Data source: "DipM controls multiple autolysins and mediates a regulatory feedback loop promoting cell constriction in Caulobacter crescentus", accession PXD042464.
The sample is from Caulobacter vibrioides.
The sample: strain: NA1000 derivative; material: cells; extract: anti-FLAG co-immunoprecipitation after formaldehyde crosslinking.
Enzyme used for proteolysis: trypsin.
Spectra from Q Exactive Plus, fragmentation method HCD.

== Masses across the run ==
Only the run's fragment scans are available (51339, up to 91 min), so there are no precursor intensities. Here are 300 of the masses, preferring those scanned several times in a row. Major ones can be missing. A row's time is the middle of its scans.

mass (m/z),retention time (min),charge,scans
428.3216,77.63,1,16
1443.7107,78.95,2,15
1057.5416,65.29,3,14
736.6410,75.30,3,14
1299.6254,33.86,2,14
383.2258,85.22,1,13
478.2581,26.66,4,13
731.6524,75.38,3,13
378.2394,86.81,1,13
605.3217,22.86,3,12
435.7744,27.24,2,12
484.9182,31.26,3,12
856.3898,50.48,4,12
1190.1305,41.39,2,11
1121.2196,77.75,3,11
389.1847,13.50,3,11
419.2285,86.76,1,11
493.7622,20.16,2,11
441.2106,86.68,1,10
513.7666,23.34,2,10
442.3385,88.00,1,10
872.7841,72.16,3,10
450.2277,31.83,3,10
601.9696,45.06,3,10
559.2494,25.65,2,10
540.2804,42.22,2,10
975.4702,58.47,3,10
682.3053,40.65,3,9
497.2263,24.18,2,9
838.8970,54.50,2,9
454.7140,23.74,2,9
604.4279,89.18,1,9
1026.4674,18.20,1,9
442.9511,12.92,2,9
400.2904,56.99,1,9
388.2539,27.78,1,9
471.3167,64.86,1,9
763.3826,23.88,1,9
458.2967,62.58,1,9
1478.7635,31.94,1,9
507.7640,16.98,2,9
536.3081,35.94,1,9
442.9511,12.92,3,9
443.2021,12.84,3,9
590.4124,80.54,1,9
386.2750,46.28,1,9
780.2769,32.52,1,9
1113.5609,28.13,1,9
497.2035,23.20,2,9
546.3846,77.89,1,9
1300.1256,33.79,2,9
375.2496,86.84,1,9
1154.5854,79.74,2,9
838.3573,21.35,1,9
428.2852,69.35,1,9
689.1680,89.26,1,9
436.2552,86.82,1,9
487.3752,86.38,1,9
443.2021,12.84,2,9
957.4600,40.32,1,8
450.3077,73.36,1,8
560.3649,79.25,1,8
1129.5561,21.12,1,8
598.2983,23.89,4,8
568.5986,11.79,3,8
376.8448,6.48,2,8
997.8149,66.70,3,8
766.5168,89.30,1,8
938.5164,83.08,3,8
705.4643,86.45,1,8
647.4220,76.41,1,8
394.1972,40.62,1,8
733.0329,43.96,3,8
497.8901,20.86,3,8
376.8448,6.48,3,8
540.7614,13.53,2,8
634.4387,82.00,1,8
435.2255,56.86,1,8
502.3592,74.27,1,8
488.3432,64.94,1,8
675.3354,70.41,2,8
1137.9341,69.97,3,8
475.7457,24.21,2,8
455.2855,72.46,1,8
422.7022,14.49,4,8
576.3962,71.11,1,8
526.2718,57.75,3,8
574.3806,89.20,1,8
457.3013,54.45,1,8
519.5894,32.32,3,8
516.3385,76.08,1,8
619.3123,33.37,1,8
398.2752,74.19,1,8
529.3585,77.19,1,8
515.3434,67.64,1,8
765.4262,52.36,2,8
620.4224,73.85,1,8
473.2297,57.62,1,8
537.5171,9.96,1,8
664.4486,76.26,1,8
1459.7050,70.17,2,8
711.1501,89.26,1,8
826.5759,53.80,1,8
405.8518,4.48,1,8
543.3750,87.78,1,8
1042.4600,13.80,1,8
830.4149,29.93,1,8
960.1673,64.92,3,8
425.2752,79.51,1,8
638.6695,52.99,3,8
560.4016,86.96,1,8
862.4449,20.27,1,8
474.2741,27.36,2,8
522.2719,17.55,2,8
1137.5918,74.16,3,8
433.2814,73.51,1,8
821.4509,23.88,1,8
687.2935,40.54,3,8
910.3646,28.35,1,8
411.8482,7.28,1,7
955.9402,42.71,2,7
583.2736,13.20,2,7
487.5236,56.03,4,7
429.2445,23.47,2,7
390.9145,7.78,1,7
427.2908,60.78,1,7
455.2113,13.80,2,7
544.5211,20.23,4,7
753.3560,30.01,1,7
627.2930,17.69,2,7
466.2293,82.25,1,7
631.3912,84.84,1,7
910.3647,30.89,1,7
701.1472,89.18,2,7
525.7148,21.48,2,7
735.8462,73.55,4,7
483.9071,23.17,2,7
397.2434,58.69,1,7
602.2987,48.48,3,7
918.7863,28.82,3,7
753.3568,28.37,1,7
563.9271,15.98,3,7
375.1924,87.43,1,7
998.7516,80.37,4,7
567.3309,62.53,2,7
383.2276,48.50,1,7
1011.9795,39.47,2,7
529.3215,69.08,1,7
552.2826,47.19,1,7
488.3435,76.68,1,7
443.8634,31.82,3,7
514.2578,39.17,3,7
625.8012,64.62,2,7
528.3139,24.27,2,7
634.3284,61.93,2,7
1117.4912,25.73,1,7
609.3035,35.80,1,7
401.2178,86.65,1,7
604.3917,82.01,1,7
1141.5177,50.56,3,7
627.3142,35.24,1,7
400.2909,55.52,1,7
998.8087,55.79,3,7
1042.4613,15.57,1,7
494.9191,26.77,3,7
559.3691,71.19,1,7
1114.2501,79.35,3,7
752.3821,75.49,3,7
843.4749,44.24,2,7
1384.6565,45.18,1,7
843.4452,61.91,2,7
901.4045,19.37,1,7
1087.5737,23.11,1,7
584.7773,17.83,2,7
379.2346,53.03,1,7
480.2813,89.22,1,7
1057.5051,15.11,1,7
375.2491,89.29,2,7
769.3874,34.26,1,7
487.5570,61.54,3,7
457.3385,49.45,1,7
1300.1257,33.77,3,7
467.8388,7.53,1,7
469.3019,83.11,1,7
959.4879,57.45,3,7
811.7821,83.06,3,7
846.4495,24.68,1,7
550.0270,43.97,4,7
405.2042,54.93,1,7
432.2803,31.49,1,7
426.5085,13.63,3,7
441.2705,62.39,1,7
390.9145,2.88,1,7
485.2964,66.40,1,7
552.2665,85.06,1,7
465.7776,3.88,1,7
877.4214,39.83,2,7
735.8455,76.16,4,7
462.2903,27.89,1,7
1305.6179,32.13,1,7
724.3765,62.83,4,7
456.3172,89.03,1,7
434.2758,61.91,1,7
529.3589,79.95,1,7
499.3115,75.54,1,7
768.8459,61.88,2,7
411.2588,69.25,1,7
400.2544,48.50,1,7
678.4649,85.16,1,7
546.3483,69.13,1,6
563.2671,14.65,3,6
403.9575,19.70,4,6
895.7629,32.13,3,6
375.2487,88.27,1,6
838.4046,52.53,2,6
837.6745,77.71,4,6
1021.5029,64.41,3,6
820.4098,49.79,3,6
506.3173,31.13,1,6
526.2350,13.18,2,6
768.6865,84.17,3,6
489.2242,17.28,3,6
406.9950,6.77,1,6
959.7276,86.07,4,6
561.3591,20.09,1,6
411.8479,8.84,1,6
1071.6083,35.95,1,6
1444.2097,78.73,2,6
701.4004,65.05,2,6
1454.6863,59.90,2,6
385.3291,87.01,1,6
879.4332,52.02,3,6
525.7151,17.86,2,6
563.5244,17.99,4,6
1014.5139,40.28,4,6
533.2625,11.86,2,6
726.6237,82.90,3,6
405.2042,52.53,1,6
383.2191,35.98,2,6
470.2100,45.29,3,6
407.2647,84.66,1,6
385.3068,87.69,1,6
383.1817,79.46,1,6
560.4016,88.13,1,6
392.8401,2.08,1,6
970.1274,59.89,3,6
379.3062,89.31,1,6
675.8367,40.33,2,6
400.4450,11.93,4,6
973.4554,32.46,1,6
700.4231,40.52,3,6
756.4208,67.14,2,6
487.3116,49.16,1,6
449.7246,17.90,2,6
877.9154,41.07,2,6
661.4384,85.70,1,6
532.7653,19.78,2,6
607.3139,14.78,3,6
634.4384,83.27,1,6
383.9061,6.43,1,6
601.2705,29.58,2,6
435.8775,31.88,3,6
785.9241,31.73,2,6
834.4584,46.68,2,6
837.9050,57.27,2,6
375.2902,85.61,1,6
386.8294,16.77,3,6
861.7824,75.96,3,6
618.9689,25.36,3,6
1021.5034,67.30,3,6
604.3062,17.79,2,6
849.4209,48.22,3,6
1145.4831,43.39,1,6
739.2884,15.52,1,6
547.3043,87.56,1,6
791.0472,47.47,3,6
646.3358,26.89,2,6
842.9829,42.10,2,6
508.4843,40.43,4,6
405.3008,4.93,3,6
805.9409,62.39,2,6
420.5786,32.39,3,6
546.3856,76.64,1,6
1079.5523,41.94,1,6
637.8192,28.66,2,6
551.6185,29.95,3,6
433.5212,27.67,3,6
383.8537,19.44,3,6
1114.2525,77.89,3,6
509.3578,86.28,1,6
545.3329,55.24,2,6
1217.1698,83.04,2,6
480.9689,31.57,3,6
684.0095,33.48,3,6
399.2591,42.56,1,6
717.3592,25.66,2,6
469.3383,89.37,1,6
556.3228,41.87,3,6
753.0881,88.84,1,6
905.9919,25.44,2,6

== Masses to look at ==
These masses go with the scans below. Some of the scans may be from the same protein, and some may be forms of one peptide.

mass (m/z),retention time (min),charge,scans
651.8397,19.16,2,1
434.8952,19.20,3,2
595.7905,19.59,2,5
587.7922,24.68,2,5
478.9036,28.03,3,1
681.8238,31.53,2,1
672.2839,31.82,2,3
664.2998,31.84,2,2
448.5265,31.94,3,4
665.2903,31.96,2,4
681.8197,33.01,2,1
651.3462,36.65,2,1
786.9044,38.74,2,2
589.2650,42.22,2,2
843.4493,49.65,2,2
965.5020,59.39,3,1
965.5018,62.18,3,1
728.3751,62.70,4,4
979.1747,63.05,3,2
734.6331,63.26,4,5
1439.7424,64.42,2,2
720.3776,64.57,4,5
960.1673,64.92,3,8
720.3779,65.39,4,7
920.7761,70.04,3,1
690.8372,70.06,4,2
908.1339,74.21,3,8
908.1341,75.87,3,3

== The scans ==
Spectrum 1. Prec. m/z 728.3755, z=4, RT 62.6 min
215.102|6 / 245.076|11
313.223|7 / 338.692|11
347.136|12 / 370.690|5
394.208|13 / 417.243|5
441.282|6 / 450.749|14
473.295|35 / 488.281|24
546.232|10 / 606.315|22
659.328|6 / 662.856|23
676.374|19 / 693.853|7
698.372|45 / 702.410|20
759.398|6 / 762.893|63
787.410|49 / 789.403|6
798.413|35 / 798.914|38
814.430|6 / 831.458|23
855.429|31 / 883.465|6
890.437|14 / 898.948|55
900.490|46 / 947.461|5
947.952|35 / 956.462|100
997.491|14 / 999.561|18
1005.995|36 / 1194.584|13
Ranking:
* KIAQW[Dioxidation]QLVDSNAEALSFFELDAARR [0.85]
* other [0.15]
Source protein: Soluble lytic murein transglycosylase SdpA (sdpA, A0A0H3C7P1)
Assigned peaks: VD internal (215.102), b_3 (313.223), QW[Dioxidation] internal (347.136), b_6(2+) (394.208), b_4 (441.282), b_7(2+) (450.749), y_4 (473.295), AQW[Dioxidation]Q internal (546.232), y_10(2+) (606.315), y_11(2+) (662.856), b_12(2+) (693.853), y_12(2+) (698.372), y_13(2+) (762.893), b_6 (787.410), y_14-18(2+) (789.403), y_14(2+) (798.413), y_14(2+) iso1 (798.914), y_15(2+) (855.429), b_7-17 (883.465), y_23(3+) (890.437), y_16(2+) (898.948), b_7 (900.490), y_17-18(2+) (947.461), y_17-17(2+) (947.952), y_17(2+) (956.462), y_18-17(2+) (997.491), b_8 (999.561), y_18(2+) (1005.995), y_10-17 (1194.584)

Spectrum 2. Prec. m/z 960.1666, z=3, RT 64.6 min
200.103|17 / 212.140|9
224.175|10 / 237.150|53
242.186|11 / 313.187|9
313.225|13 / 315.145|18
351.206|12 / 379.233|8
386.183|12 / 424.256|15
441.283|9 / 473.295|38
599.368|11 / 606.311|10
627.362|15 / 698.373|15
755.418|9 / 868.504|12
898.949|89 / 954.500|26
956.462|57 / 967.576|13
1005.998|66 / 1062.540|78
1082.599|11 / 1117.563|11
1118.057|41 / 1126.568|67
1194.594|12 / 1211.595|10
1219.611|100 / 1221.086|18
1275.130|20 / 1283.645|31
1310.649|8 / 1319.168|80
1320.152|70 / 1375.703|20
Compared with scan 1, the neutral mass is about 31.99 Da lighter. Recurring here: scan 1's b_3, b_4, y_4, y_10(2+), y_12(2+), y_16(2+), y_17(2+) and y_18(2+). Shifted by that mass: that scan's b_6 to 755.418, b_7 to 868.504, b_8 to 967.576.
Ranking:
* KIAQWQLVDSNAEALSFFELDAARR [0.99]
Source protein: Soluble lytic murein transglycosylase SdpA (sdpA, A0A0H3C7P1)
Assigned peaks: AQ internal (200.103), b_4-18(2+) (212.140), b_2-18 (224.175), y_4(2+) (237.150), b_2 (242.186), IAQ internal (313.187), b_3 (313.225), QW internal (315.145), y_6(2+) (351.206), AQW internal (386.183), b_4-17 (424.256), b_4 (441.283), y_4 (473.295), a_5 (599.368), y_10(2+) (606.311), b_5 (627.362), y_12(2+) (698.373), b_6 (755.418), b_7 (868.504), y_16(2+) (898.949), precursor-17(3+) (954.500), y_17(2+) (956.462), b_8 (967.576), y_18(2+) (1005.998), y_19(2+) (1062.540), b_9 (1082.599), y_20-18(2+) (1117.563), y_20-17(2+) (1118.057), y_20(2+) (1126.568), y_10-17 (1194.594), y_21(2+) (1219.611), y_22-17(2+) (1275.130), y_22(2+) (1283.645), y_23-17(2+) (1310.649), y_23(2+) (1319.168), y_24(2+) (1375.703)

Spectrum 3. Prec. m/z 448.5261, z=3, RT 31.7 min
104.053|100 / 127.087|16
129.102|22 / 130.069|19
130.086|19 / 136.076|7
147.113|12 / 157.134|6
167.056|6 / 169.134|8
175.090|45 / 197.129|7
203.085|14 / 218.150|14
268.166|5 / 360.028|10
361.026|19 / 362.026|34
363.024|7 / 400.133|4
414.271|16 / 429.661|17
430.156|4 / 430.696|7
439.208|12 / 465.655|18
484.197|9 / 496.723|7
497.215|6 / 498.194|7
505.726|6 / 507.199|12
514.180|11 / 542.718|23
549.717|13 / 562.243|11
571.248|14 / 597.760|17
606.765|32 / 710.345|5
Ranking:
* MAMDSLQDPVAK + a calcium ion in place of two protons (+37.947 Da) (site open) [0.90]
Source protein: Soluble lytic murein transglycosylase SdpA (sdpA, A0A0H3C7P1)
Assigned peaks: imm(M) (104.053), y_1-18 (129.102), y_1-17 (130.086), y_1 (147.113), PV-28 internal (169.134), a_2 (175.090), PV internal (197.129), b_2 (203.085), y_2 (218.150), PVA internal (268.166), y_4 (414.271), y_8-18(2+) (439.208), y_9-18(2+) (496.723), y_9-17(2+) (497.215), y_9(2+) (505.726), y_10-18(2+) (562.243), y_10(2+) (571.248), y_11-18(2+) (597.760), y_11(2+) (606.765)

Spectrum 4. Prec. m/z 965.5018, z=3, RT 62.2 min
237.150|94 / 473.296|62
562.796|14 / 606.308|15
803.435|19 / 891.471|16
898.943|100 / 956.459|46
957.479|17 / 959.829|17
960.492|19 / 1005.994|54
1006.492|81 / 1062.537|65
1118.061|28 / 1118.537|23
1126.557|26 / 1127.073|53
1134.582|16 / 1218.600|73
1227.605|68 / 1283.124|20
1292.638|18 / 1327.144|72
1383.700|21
Ranking:
* KIAQW[Oxidation]QLVDSNAEALSFFELDAARR [0.40]
* other [0.60]
Source protein: Soluble lytic murein transglycosylase SdpA (sdpA, A0A0H3C7P1), if the peptide is right
Assigned peaks: y_4(2+) (237.150), y_4 (473.296), y_9(2+) (562.796), y_10(2+) (606.308), y_16(2+) (898.943), y_17(2+) (956.459), precursor-17(3+) (959.829), y_8-17 (960.492), y_18(2+) (1005.994), y_18(2+) iso1 (1006.492), y_19(2+) (1062.537), y_20-17(2+) (1118.061), y_20(2+) (1126.557), y_21-18(2+) (1218.600), y_21(2+) (1227.605), y_22-17(2+) (1283.124), y_23(2+) (1327.144), y_24(2+) (1383.700)

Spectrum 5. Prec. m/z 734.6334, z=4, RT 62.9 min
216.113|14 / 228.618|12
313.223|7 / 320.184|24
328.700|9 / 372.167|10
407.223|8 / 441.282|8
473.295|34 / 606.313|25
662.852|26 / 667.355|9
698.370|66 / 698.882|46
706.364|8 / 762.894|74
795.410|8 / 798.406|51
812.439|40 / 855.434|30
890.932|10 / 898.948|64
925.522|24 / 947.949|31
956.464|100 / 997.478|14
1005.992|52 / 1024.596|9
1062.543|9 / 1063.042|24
Ranking: not identified

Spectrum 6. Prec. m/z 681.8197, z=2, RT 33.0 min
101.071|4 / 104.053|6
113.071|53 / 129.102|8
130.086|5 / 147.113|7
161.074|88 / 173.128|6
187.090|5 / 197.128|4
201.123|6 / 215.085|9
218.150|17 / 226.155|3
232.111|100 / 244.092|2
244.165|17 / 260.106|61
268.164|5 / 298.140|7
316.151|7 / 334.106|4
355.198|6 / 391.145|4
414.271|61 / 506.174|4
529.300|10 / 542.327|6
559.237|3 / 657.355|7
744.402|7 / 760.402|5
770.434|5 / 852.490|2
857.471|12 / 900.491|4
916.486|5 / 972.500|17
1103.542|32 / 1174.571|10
Relative to scan 3, this peptide measures about 19.07 Da heavier. Recurring here: scan 3's y_1, y_2 and y_4.
Ranking:
* M[Carbamidomethyl]AMDSLQDPVAK [0.50]
* [Carbamidomethyl]-MAMDSLQDPVAK [0.40]
These differ only in where the modification sits.
Source protein: Soluble lytic murein transglycosylase SdpA (sdpA, A0A0H3C7P1)
Assigned peaks under the best match: imm(Q) (101.071), imm(M) (104.053), y_1-18 (129.102), y_1-17 (130.086), y_1 (147.113), a_1 (161.074), PV internal (197.128), y_2-17 (201.123), y_2 (218.150), a_2 (232.111), QD internal (244.092), b_2 (260.106), PVA internal (268.164), DSL-18 internal (298.140), DSL internal (316.151), MDS internal (334.106), b_3 (391.145), y_4 (414.271), b_4 (506.174), y_5 (529.300), y_6 (657.355), y_7 (770.434), y_8 (857.471), y_9 (972.500), y_10 (1103.542), y_11 (1174.571)

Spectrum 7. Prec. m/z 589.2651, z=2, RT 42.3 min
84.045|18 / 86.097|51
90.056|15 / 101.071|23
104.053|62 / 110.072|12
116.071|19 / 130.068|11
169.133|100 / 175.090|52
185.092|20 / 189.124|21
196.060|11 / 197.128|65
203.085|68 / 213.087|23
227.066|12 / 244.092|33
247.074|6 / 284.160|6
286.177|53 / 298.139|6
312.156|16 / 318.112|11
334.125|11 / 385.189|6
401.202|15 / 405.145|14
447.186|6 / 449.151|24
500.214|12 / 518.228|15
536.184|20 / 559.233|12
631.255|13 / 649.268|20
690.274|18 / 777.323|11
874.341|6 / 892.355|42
Ranking:
* MAMDSLQDPVA [0.99]
Source protein: Soluble lytic murein transglycosylase SdpA (sdpA, A0A0H3C7P1)
Assigned peaks: imm(Q-17) (84.045), imm(L/I) (86.097), y_1 (90.056), imm(Q) (101.071), imm(M) (104.053), PV-28 internal (169.133), a_2 (175.090), DP-28 internal (185.092), y_2 (189.124), PV internal (197.128), b_2 (203.085), DP internal (213.087), QD internal (244.092), MD internal (247.074), y_3 (286.177), DPV internal (312.156), AMD internal (318.112), b_3 (334.125), y_4 (401.202), AMDS internal (405.145), b_4 (449.151), b_5 (536.184), b_6-18 (631.255), b_6 (649.268), b_7 (777.323), b_8-18 (874.341), b_8 (892.355)

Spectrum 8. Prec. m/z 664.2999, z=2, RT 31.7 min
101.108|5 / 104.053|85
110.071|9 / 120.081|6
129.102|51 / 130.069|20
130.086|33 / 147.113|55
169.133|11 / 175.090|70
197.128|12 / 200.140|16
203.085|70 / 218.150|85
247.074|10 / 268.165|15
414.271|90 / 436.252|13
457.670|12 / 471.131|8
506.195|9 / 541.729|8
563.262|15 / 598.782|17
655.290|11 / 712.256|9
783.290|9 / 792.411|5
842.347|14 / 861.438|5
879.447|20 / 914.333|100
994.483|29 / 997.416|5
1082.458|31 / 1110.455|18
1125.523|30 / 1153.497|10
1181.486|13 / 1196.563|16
Against scan 3, this peptide measures about 15.97 Da lighter. Recurring here: scan 3's b_2, y_1, y_2 and y_4. Shifted by that mass, divided by the ion's charge: scan 3's y_10(2+) to 563.262, y_11(2+) to 598.782.
Ranking:
* MAMDSLQDPVAK with a sodium ion in place of a proton (+21.982 Da); the site is not settled [0.90]
Source protein: Soluble lytic murein transglycosylase SdpA (sdpA, A0A0H3C7P1)
Assigned peaks: imm(K) (101.108), imm(M) (104.053), y_1-18 (129.102), y_1-17 (130.086), y_1 (147.113), PV-28 internal (169.133), a_2 (175.090), PV internal (197.128), y_2-18 (200.140), b_2 (203.085), y_2 (218.150), MD internal (247.074), PVA internal (268.165), y_4 (414.271), y_10(2+) (563.262), y_11(2+) (598.782), precursor-18(2+) (655.290), y_7 (792.411), y_8-18 (861.438), y_8 (879.447), b_8 (914.333), y_9 (994.483), a_10 (1082.458), b_10 (1110.455), y_10 (1125.523), a_11 (1153.497), b_11 (1181.486), y_11 (1196.563)

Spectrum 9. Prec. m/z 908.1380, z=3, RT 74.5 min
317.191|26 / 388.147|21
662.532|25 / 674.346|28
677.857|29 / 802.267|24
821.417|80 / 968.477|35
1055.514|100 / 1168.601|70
Ranking:
* KIAQWQLVDSNAEALSFFELDAAR [0.90]
Source protein: Soluble lytic murein transglycosylase SdpA (sdpA, A0A0H3C7P1)
Assigned peaks: y_3 (317.191), DSNA internal (388.147), y_6 (674.346), b_12(2+) (677.857), y_7 (821.417), y_8 (968.477), y_9 (1055.514), y_10 (1168.601)

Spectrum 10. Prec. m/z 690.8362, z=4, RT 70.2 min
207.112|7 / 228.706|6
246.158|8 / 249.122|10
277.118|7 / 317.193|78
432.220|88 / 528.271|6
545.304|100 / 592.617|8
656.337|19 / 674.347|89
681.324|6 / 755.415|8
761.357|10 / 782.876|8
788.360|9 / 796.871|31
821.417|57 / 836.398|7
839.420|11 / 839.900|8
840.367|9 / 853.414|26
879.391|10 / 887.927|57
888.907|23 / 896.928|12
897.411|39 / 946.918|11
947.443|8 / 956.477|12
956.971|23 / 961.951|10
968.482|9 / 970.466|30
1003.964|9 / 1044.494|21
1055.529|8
Relative to scan 9, this peptide measures about 37.92 Da heavier. Recurring here: scan 9's y_3, y_6, y_7, y_8 and y_9.
Ranking:
* KIAQWQLVDSNAEALSFFELDAAR + a calcium ion in place of two protons (+37.947 Da) (site open) [0.90]
Source protein: Soluble lytic murein transglycosylase SdpA (sdpA, A0A0H3C7P1)
Assigned peaks: y_2 (246.158), FE-28 internal (249.122), FE internal (277.118), y_3 (317.193), y_4 (432.220), y_5 (545.304), y_6-18 (656.337), y_6 (674.347), b_6 (755.415), b_13(2+) (761.357), b_14-17(2+) (788.360), b_14(2+) (796.871), y_7 (821.417), b_15(2+) (853.414), b_16-18(2+) (887.927), b_16(2+) (896.928), y_17(2+) (946.918), b_17-17(2+) (961.951), y_8 (968.482), b_17(2+) (970.466), y_9 (1055.529)

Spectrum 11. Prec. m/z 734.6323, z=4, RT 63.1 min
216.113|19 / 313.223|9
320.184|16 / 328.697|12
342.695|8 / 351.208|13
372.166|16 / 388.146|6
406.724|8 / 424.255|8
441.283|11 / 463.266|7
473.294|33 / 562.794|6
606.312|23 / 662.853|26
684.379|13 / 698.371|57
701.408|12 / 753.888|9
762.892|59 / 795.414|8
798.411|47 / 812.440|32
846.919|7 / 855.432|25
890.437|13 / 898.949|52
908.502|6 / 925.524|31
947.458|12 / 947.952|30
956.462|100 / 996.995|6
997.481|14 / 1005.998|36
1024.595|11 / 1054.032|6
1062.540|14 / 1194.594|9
Ranking: unknown

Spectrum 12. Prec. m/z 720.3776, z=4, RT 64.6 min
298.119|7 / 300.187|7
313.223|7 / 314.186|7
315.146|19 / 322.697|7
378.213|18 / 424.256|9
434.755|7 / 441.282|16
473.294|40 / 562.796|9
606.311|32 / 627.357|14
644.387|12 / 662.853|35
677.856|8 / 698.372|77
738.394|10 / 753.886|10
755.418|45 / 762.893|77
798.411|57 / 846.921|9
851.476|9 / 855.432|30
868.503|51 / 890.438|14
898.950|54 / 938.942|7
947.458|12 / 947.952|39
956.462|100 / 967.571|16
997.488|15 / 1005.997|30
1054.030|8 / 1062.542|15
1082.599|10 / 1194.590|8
Same neutral mass as scan 2, in a different charge state and at about the same time. Shared peaks include scan 2's b_9, y_4, y_10(2+), y_12(2+), y_16(2+), y_17(2+), y_18(2+) and y_19(2+).
Ranking:
* KIAQWQLVDSNAEALSFFELDAARR [0.99]
Source protein: Soluble lytic murein transglycosylase SdpA (sdpA, A0A0H3C7P1)
Assigned peaks: b_3 (313.223), b_5(2+) (314.186), QW internal (315.146), b_6(2+) (378.213), b_4-17 (424.256), b_7(2+) (434.755), b_4 (441.282), y_4 (473.294), y_9(2+) (562.796), y_10(2+) (606.311), b_5 (627.357), y_11(2+) (662.853), b_12(2+) (677.856), y_12(2+) (698.372), b_6-17 (738.394), y_13-18(2+) (753.886), b_6 (755.418), y_13(2+) (762.893), y_14(2+) (798.411), y_15-17(2+) (846.921), b_7-17 (851.476), y_15(2+) (855.432), b_7 (868.503), y_16-17(2+) (890.438), y_16(2+) (898.950), y_17-18(2+) (947.458), y_17-17(2+) (947.952), y_17(2+) (956.462), b_8 (967.571), y_18-17(2+) (997.488), y_18(2+) (1005.997), y_19-17(2+) (1054.030), y_19(2+) (1062.542), b_9 (1082.599), y_10-17 (1194.590)

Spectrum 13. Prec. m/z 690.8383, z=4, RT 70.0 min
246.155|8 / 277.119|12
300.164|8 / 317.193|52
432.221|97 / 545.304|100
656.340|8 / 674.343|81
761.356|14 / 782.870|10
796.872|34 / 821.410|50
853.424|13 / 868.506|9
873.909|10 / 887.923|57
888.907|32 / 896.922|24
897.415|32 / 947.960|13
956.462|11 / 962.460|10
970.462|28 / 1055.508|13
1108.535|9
Ranking:
* KIAQWQLVDSNAEALSFFELDAAR plus a calcium ion in place of two protons (+37.947 Da), site not determined [0.40]
* other [0.60]
Source protein: Soluble lytic murein transglycosylase SdpA (sdpA, A0A0H3C7P1), if the peptide is right
Assigned peaks: y_2 (246.155), FE internal (277.119), y_3-17 (300.164), y_3 (317.193), y_4 (432.221), y_5 (545.304), y_6-18 (656.340), y_6 (674.343), b_13(2+) (761.356), b_14(2+) (796.872), y_7 (821.410), b_15(2+) (853.424), b_7 (868.506), b_16-18(2+) (887.923), b_16(2+) (896.922), b_17(2+) (970.462), y_9 (1055.508), b_19(2+) (1108.535)

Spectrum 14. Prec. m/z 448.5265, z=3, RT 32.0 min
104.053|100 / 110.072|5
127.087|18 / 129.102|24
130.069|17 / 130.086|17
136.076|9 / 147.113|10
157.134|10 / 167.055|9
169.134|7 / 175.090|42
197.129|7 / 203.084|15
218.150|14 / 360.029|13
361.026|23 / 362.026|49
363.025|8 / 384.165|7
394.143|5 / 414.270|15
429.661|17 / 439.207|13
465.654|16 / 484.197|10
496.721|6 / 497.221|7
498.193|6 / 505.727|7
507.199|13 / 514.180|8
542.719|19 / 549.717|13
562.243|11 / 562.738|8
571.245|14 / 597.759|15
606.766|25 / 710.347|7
Same precursor as scan 3 and at about the same time. Recurring here: scan 3's b_2, y_1, y_2, y_4, y_9(2+), y_10(2+) and y_11(2+).
Ranking:
* MAMDSLQDPVAK with a calcium ion in place of two protons (+37.947 Da) (unlocalised) [0.90]
Source protein: Soluble lytic murein transglycosylase SdpA (sdpA, A0A0H3C7P1)
Assigned peaks: imm(M) (104.053), y_1-18 (129.102), y_1-17 (130.086), y_1 (147.113), PV-28 internal (169.134), a_2 (175.090), PV internal (197.129), b_2 (203.084), y_2 (218.150), y_4 (414.270), y_8-18(2+) (439.207), y_9-18(2+) (496.721), y_9-18(2+) iso1 (497.221), y_9(2+) (505.727), y_10-18(2+) (562.243), y_10-17(2+) (562.738), y_10(2+) (571.245), y_11-18(2+) (597.759), y_11(2+) (606.766)

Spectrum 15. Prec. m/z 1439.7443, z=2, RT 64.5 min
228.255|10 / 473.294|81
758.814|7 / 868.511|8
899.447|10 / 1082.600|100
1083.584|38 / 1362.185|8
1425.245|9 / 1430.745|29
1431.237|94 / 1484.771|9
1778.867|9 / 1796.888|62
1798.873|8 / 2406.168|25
The same neutral mass as scan 2, at another charge and at about the same time. Shared peaks include that scan's b_7, b_9 and y_4.
Ranking:
* KIAQWQLVDSNAEALSFFELDAARR [0.60]
* other [0.40]
Source protein: Soluble lytic murein transglycosylase SdpA (sdpA, A0A0H3C7P1), if the peptide is right
Assigned peaks: y_4 (473.294), b_7 (868.511), b_9 (1082.600), precursor-18(2+) (1430.745), precursor-17(2+) (1431.237), y_16-18 (1778.867), y_16 (1796.888), b_21 (2406.168)

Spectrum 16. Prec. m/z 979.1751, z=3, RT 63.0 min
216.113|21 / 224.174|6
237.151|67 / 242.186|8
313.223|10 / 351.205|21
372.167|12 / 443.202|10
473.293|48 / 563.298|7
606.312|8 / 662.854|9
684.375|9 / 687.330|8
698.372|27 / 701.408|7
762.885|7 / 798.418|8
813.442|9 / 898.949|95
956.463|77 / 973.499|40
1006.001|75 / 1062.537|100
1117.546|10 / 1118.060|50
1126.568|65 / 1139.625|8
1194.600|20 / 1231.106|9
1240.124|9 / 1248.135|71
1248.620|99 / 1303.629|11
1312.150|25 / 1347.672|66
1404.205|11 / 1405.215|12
Ranking: unidentified

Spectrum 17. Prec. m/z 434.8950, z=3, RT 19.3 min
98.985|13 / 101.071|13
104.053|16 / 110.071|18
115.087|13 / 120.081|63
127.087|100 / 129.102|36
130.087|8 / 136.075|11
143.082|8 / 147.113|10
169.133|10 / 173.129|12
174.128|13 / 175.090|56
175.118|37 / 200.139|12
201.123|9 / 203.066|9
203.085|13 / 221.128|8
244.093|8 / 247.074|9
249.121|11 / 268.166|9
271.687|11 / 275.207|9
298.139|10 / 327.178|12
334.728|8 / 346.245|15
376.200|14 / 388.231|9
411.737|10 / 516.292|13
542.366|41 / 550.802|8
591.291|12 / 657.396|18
Ranking:
* AMDSLQDPVAKK [0.99]
Source protein: Soluble lytic murein transglycosylase SdpA (sdpA, A0A0H3C7P1)
Assigned peaks: imm(Q) (101.071), imm(M) (104.053), y_1-18 (129.102), y_1-17 (130.087), y_1 (147.113), a_2 (175.090), b_2 (203.085), PVA internal (268.166), y_5(2+) (271.687), y_2 (275.207), y_3 (346.245), y_5 (542.366), y_10(2+) (550.802), y_6 (657.396)

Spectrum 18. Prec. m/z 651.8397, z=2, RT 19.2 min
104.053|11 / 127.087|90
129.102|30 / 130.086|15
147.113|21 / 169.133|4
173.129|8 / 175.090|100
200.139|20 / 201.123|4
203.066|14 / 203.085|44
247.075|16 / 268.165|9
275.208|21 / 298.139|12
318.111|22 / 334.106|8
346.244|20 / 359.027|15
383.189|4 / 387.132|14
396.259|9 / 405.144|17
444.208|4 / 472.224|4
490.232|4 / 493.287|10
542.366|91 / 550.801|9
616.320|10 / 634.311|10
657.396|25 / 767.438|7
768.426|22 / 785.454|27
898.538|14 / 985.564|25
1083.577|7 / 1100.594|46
Same neutral mass as scan 17, in a different charge state and at about the same time. The peaks in common include that scan's b_2, y_1, y_2, y_3, y_5, y_6 and y_10(2+).
Ranking:
* AMDSLQDPVAKK [0.99]
Source protein: Soluble lytic murein transglycosylase SdpA (sdpA, A0A0H3C7P1)
Assigned peaks: imm(M) (104.053), y_1-18 (129.102), y_1-17 (130.086), y_1 (147.113), SL-28 internal (173.129), a_2 (175.090), AK internal (200.139), SL internal (201.123), DS internal (203.066), b_2 (203.085), MD internal (247.075), PVA internal (268.165), y_2 (275.208), b_3 (318.111), MDS internal (334.106), y_3 (346.244), DPVA internal (383.189), b_4-18 (387.132), PVAK internal (396.259), b_4 (405.144), DSLQ internal (444.208), y_9(2+) (493.287), y_5 (542.366), y_10(2+) (550.801), y_11(2+) (616.320), y_6 (657.396), y_7-18 (767.438), y_7-17 (768.426), y_7 (785.454), y_8 (898.538), y_9 (985.564), y_10-17 (1083.577), y_10 (1100.594)

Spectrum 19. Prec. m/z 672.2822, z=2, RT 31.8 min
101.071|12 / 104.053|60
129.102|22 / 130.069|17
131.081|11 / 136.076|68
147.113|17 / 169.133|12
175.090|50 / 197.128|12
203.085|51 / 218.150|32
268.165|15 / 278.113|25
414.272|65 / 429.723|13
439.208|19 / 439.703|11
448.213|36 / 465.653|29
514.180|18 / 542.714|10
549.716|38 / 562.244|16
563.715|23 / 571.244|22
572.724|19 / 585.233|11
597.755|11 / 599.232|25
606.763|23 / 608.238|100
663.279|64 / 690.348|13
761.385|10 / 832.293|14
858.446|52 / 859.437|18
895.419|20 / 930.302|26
Same neutral mass as scan 3, in a different charge state and at about the same time. Shared peaks include scan 3's b_2, y_1, y_2, y_4, y_10(2+) and y_11(2+).
Ranking:
* MAMDSLQDPVAK + a calcium ion in place of two protons (+37.947 Da) (site open) [0.90]
Source protein: Soluble lytic murein transglycosylase SdpA (sdpA, A0A0H3C7P1)
Assigned peaks: imm(Q) (101.071), imm(M) (104.053), y_1-18 (129.102), y_1 (147.113), PV-28 internal (169.133), a_2 (175.090), PV internal (197.128), b_2 (203.085), y_2 (218.150), PVA internal (268.165), y_4 (414.272), y_8-18(2+) (439.208), y_8-17(2+) (439.703), y_8(2+) (448.213), y_10-18(2+) (562.244), y_10(2+) (571.244), y_11-18(2+) (597.755), y_11(2+) (606.763), precursor-18(2+) (663.279), y_8 (895.419), b_8 (930.302)

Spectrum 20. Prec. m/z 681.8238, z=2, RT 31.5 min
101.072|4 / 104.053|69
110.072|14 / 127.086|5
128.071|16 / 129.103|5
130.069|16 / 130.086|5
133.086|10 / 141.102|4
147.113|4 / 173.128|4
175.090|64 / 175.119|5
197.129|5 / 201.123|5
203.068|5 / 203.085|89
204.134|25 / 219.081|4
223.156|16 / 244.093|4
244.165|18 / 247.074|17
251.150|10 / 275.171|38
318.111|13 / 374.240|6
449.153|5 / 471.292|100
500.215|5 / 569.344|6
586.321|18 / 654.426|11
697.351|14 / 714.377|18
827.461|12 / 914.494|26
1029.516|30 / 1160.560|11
Ranking: unidentified

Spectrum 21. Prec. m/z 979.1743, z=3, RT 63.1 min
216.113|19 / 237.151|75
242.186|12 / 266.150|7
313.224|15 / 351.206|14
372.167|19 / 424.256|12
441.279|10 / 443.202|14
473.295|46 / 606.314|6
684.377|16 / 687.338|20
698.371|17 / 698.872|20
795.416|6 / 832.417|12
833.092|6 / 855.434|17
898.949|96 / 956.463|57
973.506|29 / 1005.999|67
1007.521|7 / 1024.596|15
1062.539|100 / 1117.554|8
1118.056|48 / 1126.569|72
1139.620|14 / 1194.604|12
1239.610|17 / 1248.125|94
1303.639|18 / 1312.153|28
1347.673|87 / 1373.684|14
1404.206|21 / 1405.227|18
Ranking: not identified

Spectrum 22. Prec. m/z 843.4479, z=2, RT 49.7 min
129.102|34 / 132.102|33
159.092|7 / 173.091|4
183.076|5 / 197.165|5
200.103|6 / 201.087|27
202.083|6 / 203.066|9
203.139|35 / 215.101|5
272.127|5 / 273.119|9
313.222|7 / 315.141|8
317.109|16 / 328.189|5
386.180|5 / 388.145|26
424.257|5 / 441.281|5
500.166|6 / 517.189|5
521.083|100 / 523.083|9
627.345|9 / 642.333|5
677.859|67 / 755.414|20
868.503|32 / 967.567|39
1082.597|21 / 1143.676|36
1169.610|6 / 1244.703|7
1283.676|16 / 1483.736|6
Compared with scan 2, this peptide measures about 1192.60 Da lighter. Shared peaks include that scan's b_3, b_4, b_6, b_7, b_8 and b_9.
Ranking:
* KIAQWQLVDSNAEAL [0.99]
Source protein: Soluble lytic murein transglycosylase SdpA (sdpA, A0A0H3C7P1)
Assigned peaks: y_1 (132.102), imm(W) (159.092), AE-28 internal (173.091), AE-18 internal (183.076), AQ internal (200.103), AE internal (201.087), SN internal (202.083), DS internal (203.066), y_2 (203.139), VD internal (215.101), SNA internal (273.119), b_3 (313.222), DSN internal (317.109), LVD internal (328.189), AQW internal (386.180), DSNA internal (388.145), b_4-17 (424.257), b_4 (441.281), b_11(2+) (642.333), b_12(2+) (677.859), b_6 (755.414), b_7 (868.503), b_8 (967.567), b_9 (1082.597), b_11 (1283.676), b_13 (1483.736)

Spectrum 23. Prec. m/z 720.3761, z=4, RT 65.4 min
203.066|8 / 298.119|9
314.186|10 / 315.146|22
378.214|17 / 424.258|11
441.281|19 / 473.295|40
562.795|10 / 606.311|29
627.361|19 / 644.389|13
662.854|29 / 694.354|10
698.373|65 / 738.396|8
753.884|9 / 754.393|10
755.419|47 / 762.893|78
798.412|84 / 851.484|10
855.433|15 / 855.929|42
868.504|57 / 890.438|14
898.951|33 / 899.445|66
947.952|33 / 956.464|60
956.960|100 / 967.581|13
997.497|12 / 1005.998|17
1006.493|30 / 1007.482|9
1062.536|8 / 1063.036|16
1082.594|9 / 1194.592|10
The same neutral mass as scan 2, in a different charge state. The peaks in common include that scan's b_9, y_4, y_10(2+), y_12(2+), y_16(2+), y_17(2+), y_18(2+) and y_19(2+).
Ranking:
* KIAQWQLVDSNAEALSFFELDAARR [0.99]
Source protein: Soluble lytic murein transglycosylase SdpA (sdpA, A0A0H3C7P1)
Assigned peaks: DS internal (203.066), b_5(2+) (314.186), QW internal (315.146), b_6(2+) (378.214), b_4-17 (424.258), b_4 (441.281), y_4 (473.295), y_9(2+) (562.795), y_10(2+) (606.311), b_5 (627.361), y_11(2+) (662.854), y_12(2+) (698.373), b_6-17 (738.396), y_13-18(2+) (753.884), b_6 (755.419), y_13(2+) (762.893), y_14(2+) (798.412), b_7-17 (851.484), y_15(2+) (855.433), b_7 (868.504), y_16-17(2+) (890.438), y_16(2+) (898.951), y_16(2+) iso1 (899.445), y_17-17(2+) (947.952), y_17(2+) (956.464), y_17(2+) iso1 (956.960), b_8 (967.581), y_18(2+) (1005.998), y_18(2+) iso1 (1006.493), y_19(2+) (1062.536), y_19(2+) iso1 (1063.036), b_9 (1082.594), y_10-17 (1194.592)

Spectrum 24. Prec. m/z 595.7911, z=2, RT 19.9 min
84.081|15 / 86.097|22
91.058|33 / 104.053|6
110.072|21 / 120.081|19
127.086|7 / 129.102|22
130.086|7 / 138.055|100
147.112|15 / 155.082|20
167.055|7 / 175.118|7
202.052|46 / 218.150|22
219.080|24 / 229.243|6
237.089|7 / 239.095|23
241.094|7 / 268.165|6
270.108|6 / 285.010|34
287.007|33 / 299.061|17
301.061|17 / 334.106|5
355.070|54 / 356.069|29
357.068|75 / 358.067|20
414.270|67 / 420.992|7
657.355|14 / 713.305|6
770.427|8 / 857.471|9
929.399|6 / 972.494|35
Relative to scan 8, the neutral mass is about 137.02 Da lighter. The peaks in common include that scan's y_1, y_2 and y_4. Shifted by that mass: scan 8's y_9 to 857.471 (y_8 here).
Ranking:
* AM[Oxidation]DSLQDPVAK [0.99]
Source protein: Soluble lytic murein transglycosylase SdpA (sdpA, A0A0H3C7P1)
Assigned peaks: imm(K-17) (84.081), imm(L/I) (86.097), imm(M) (104.053), y_1-18 (129.102), y_1-17 (130.086), y_1 (147.112), b_2-64 (155.082), y_2 (218.150), b_2 (219.080), PVA internal (268.165), b_3-64 (270.108), b_3 (334.106), y_4 (414.270), y_6 (657.355), b_7-64 (713.305), y_8 (857.471), y_9 (972.494)

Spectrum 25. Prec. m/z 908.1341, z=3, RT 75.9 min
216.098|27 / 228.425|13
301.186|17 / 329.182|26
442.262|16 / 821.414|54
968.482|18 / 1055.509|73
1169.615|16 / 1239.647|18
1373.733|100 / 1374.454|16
The same precursor as scan 9. Shared peaks include scan 9's y_7, y_8 and y_9.
Ranking:
* KIAQWQLVDSNAEALSFFELDAAR [0.60]
* other [0.40]
Source protein: Soluble lytic murein transglycosylase SdpA (sdpA, A0A0H3C7P1), if the peptide is right
Assigned peaks: y_7 (821.414), y_8 (968.482), y_9 (1055.509), b_10 (1169.615), y_11 (1239.647)

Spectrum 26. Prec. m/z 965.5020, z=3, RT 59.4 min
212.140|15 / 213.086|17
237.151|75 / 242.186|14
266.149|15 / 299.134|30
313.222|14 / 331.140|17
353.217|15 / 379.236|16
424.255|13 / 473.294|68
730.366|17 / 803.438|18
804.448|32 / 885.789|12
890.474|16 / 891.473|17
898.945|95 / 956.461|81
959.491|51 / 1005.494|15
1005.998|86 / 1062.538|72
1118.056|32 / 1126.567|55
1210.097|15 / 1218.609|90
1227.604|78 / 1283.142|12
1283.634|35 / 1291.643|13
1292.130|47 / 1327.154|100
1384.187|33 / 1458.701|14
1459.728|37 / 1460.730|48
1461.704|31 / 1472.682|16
Ranking:
* KIAQW[Oxidation]QLVDSNAEALSFFELDAARR [0.40]
* other [0.60]
Source protein: Soluble lytic murein transglycosylase SdpA (sdpA, A0A0H3C7P1), if the peptide is right
Assigned peaks: b_4-18(2+) (212.140), y_4(2+) (237.151), b_2 (242.186), b_3 (313.222), QW[Oxidation] internal (331.140), b_4-17 (424.255), y_4 (473.294), y_16(2+) (898.945), y_17(2+) (956.461), b_17(2+) (959.491), y_18(2+) (1005.998), y_19(2+) (1062.538), y_20-17(2+) (1118.056), y_20(2+) (1126.567), y_21-18(2+) (1218.609), y_21(2+) (1227.604), y_22(2+) (1291.643), y_23(2+) (1327.154)

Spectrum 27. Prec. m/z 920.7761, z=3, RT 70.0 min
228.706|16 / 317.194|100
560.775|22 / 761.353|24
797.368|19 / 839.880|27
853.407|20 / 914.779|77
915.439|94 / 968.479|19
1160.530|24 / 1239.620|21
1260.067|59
Ranking:
* KIAQWQLVDSNAEALSFFELDAAR plus a calcium ion in place of two protons (+37.947 Da), site not determined [0.40]
* other [0.60]
Source protein: Soluble lytic murein transglycosylase SdpA (sdpA, A0A0H3C7P1), if the peptide is right
Assigned peaks: y_3 (317.194), b_13(2+) (761.353), y_15(2+) (839.880), b_15(2+) (853.407), precursor-18(3+) (914.779), y_8 (968.479), y_20(2+) (1160.530), y_11 (1239.620), y_22(2+) (1260.067)

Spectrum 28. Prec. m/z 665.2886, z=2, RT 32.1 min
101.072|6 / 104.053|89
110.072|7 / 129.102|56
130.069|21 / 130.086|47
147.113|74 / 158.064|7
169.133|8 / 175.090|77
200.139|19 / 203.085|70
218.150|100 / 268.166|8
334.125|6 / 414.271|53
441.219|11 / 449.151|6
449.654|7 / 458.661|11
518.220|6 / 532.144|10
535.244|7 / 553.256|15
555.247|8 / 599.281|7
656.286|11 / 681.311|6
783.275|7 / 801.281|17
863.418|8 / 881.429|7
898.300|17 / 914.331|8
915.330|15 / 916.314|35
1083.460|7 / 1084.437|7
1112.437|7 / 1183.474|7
Compared with scan 8, the neutral mass is about 1.98 Da heavier. Recurring here: scan 8's b_2, y_1, y_2 and y_4. Shifted by that mass: that scan's b_8 to 916.314, b_10 to 1112.437, b_11 to 1183.474, y_8 to 881.429.
Ranking:
* MAMDSLQDPVAK, carrying an aluminium ion in place of three protons (+23.958 Da) at an undetermined site [0.90]
Source protein: Soluble lytic murein transglycosylase SdpA (sdpA, A0A0H3C7P1)
Assigned peaks: imm(Q) (101.072), imm(M) (104.053), y_1-18 (129.102), y_1-17 (130.086), y_1 (147.113), a_2 (175.090), y_2-18 (200.139), b_2 (203.085), y_2 (218.150), PVA internal (268.166), b_3 (334.125), y_4 (414.271), y_8(2+) (441.219), b_4 (449.151), y_5-18 (535.244), y_5 (553.256), y_10-18(2+) (555.247), precursor-18(2+) (656.286), y_6 (681.311), y_8-18 (863.418), y_8 (881.429), b_8-18 (898.300), b_8 (916.314), a_10 (1084.437), b_10 (1112.437), b_11 (1183.474)

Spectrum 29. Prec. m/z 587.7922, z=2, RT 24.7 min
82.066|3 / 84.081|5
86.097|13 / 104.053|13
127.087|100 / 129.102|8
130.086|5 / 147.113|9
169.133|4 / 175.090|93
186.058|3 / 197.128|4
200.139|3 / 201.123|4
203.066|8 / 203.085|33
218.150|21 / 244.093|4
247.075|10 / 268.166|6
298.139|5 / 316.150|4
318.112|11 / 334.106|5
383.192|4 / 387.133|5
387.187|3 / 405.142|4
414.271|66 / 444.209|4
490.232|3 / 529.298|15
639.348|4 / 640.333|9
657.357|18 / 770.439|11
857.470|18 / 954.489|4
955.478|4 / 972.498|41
Compared with scan 24, the neutral mass is about 16.00 Da lighter. Recurring here: scan 24's y_1, y_2, y_4, y_6, y_8 and y_9. Shifted by that mass: scan 24's b_2 to 203.085, b_3 to 318.112.
Ranking:
* AMDSLQDPVAK [0.99]
Source protein: Soluble lytic murein transglycosylase SdpA (sdpA, A0A0H3C7P1)
Assigned peaks: imm(K-17) (84.081), imm(L/I) (86.097), imm(M) (104.053), y_1-18 (129.102), y_1-17 (130.086), y_1 (147.113), PV-28 internal (169.133), a_2 (175.090), PV internal (197.128), y_2-18 (200.139), y_2-17 (201.123), DS internal (203.066), b_2 (203.085), y_2 (218.150), QD internal (244.093), MD internal (247.075), PVA internal (268.166), DSL-18 internal (298.139), DSL internal (316.150), b_3 (318.112), MDS internal (334.106), DPVA internal (383.192), b_4-18 (387.133), b_4 (405.142), y_4 (414.271), DSLQ internal (444.209), y_5 (529.298), y_6-18 (639.348), y_6-17 (640.333), y_6 (657.357), y_7 (770.439), y_8 (857.470), y_9-18 (954.489), y_9-17 (955.478), y_9 (972.498)

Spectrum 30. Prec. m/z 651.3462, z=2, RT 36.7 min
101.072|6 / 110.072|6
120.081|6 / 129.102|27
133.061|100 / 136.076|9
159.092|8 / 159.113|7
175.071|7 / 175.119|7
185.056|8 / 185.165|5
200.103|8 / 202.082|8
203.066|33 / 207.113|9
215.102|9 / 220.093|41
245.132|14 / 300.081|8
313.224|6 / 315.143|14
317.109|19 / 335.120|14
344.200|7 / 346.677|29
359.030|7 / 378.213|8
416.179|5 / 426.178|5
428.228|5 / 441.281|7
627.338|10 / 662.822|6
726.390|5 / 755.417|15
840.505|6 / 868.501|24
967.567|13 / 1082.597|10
Relative to scan 22, the neutral mass is about 384.20 Da lighter. The peaks in common include that scan's b_3, b_4, b_6, b_7, b_8 and b_9.
Ranking:
* KIAQWQLVDSN [0.99]
Source protein: Soluble lytic murein transglycosylase SdpA (sdpA, A0A0H3C7P1)
Assigned peaks: imm(Q) (101.072), y_1 (133.061), imm(W) (159.092), AQ internal (200.103), y_2-18 (202.082), y_2-17 (203.066), VD internal (215.102), y_2 (220.093), b_3 (313.224), QW internal (315.143), y_3-18 (317.109), y_3 (335.120), b_6(2+) (378.213), y_4-18 (416.179), WQL internal (428.228), b_4 (441.281), b_6 (755.417), a_7 (840.505), b_7 (868.501), b_8 (967.567), b_9 (1082.597)

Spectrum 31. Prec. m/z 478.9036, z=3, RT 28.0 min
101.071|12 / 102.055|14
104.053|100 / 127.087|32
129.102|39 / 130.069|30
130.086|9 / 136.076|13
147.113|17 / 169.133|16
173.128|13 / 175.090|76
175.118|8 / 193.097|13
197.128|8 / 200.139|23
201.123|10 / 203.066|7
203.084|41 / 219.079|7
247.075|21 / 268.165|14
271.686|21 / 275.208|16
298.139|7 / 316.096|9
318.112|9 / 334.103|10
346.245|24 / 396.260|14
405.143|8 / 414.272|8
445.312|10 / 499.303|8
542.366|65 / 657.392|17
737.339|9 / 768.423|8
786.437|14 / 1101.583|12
Against scan 18, the neutral mass is about 132.02 Da heavier. The peaks in common include that scan's y_1, y_2, y_3, y_5 and y_6.
Ranking:
* MAMDSLQ[Deamidated]DPVAKK [0.99]
Source protein: Soluble lytic murein transglycosylase SdpA (sdpA, A0A0H3C7P1)
Assigned peaks: imm(M) (104.053), y_1-18 (129.102), y_1-17 (130.086), y_1 (147.113), PV-28 internal (169.133), SL-28 internal (173.128), a_2 (175.090), PV internal (197.128), AK internal (200.139), SL internal (201.123), DS internal (203.066), b_2 (203.084), MD-28 internal (219.079), MD internal (247.075), PVA internal (268.165), y_5(2+) (271.686), y_2 (275.208), AMD internal (318.112), y_3 (346.245), PVAK internal (396.260), AMDS internal (405.143), y_4 (445.312), y_5 (542.366), y_6 (657.392), y_7-18 (768.423), y_7 (786.437), y_10 (1101.583)

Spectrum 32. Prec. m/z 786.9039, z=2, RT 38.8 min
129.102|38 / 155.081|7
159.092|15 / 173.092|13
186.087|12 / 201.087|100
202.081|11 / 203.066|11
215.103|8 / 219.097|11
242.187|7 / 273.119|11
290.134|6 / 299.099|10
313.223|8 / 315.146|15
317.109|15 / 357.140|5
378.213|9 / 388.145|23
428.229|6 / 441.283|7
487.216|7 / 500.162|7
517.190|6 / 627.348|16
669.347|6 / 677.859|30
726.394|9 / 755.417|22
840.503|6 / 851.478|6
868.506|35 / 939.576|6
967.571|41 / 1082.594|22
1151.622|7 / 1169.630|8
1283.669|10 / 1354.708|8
Compared with scan 22, this peptide measures about 113.09 Da lighter. Recurring here: that scan's b_3, b_4, b_6, b_7, b_8, b_9, b_11 and b_12(2+).
Ranking:
* KIAQWQLVDSNAEA [0.99]
Source protein: Soluble lytic murein transglycosylase SdpA (sdpA, A0A0H3C7P1)
Assigned peaks: imm(W) (159.092), NA internal (186.087), y_2-18 (201.087), SN internal (202.081), DS internal (203.066), VD internal (215.103), y_2 (219.097), b_2 (242.187), SNA internal (273.119), y_3 (290.134), DSN-18 internal (299.099), b_3 (313.223), QW internal (315.146), DSN internal (317.109), DSNA internal (388.145), WQL internal (428.229), b_4 (441.283), b_12-17(2+) (669.347), b_12(2+) (677.859), b_6 (755.417), a_7 (840.503), b_7-17 (851.478), b_7 (868.506), a_8 (939.576), b_8 (967.571), b_9 (1082.594), b_10-18 (1151.622), b_10 (1169.630), b_11 (1283.669), b_12 (1354.708)

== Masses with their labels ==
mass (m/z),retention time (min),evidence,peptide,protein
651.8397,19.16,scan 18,AMDSLQDPVAKK,sdpA
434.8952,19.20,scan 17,AMDSLQDPVAKK,sdpA
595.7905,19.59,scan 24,AM[Oxidation]DSLQDPVAK,sdpA
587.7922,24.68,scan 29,AMDSLQDPVAK,sdpA
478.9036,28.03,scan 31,MAMDSLQ[Deamidated]DPVAKK,sdpA
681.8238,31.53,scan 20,unknown,-
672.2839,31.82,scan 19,MAMDSLQDPVAK with a calcium ion in place of two protons (+37.947 Da) (unlocalised),sdpA
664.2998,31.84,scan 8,"MAMDSLQDPVAK plus a sodium ion in place of a proton (+21.982 Da), site not determined",sdpA
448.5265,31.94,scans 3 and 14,"MAMDSLQDPVAK, carrying a calcium ion in place of two protons (+37.947 Da) at an undetermined site",sdpA
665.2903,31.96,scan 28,MAMDSLQDPVAK with an aluminium ion in place of three protons (+23.958 Da) (unlocalised),sdpA
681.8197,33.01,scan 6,M[Carbamidomethyl]AMDSLQDPVAK (site uncertain),sdpA
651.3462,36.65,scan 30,KIAQWQLVDSN,sdpA
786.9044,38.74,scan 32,KIAQWQLVDSNAEA,sdpA
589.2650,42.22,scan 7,MAMDSLQDPVA,sdpA
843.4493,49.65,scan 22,KIAQWQLVDSNAEAL,sdpA
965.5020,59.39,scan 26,KIAQW[Oxidation]QLVDSNAEALSFFELDAARR (only a guess),"sdpA, if the peptide is right"
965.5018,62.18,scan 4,KIAQW[Oxidation]QLVDSNAEALSFFELDAARR (only a guess),"sdpA, if the peptide is right"
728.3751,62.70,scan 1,KIAQW[Dioxidation]QLVDSNAEALSFFELDAARR,sdpA
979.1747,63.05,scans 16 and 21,unknown,-
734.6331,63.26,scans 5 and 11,unknown,-
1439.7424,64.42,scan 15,KIAQWQLVDSNAEALSFFELDAARR (uncertain),"sdpA, if the peptide is right"
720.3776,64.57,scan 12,KIAQWQLVDSNAEALSFFELDAARR,sdpA
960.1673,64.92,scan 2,KIAQWQLVDSNAEALSFFELDAARR,sdpA
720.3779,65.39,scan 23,KIAQWQLVDSNAEALSFFELDAARR,sdpA
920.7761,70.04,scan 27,KIAQWQLVDSNAEALSFFELDAAR with a calcium ion in place of two protons (+37.947 Da) (unlocalised) (only a guess),"sdpA, if the peptide is right"
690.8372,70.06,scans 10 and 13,"KIAQWQLVDSNAEALSFFELDAAR, carrying a calcium ion in place of two protons (+37.947 Da) at an undetermined site",sdpA
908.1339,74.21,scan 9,KIAQWQLVDSNAEALSFFELDAAR,sdpA
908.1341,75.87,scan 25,KIAQWQLVDSNAEALSFFELDAAR (uncertain),"sdpA, if the peptide is right"

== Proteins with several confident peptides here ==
- Scans 1, 2, 3, 6, 7, 8, 9, 10, 12, 14, 17, 18, 19, 22, 23, 24, 28, 29, 30, 31 and 32: 10 peptides of Soluble lytic murein transglycosylase SdpA (sdpA, A0A0H3C7P1). These scans cover residues 76-112 of its 699 residues. Scans 4, 13, 15, 25, 26 and 27 may belong here too.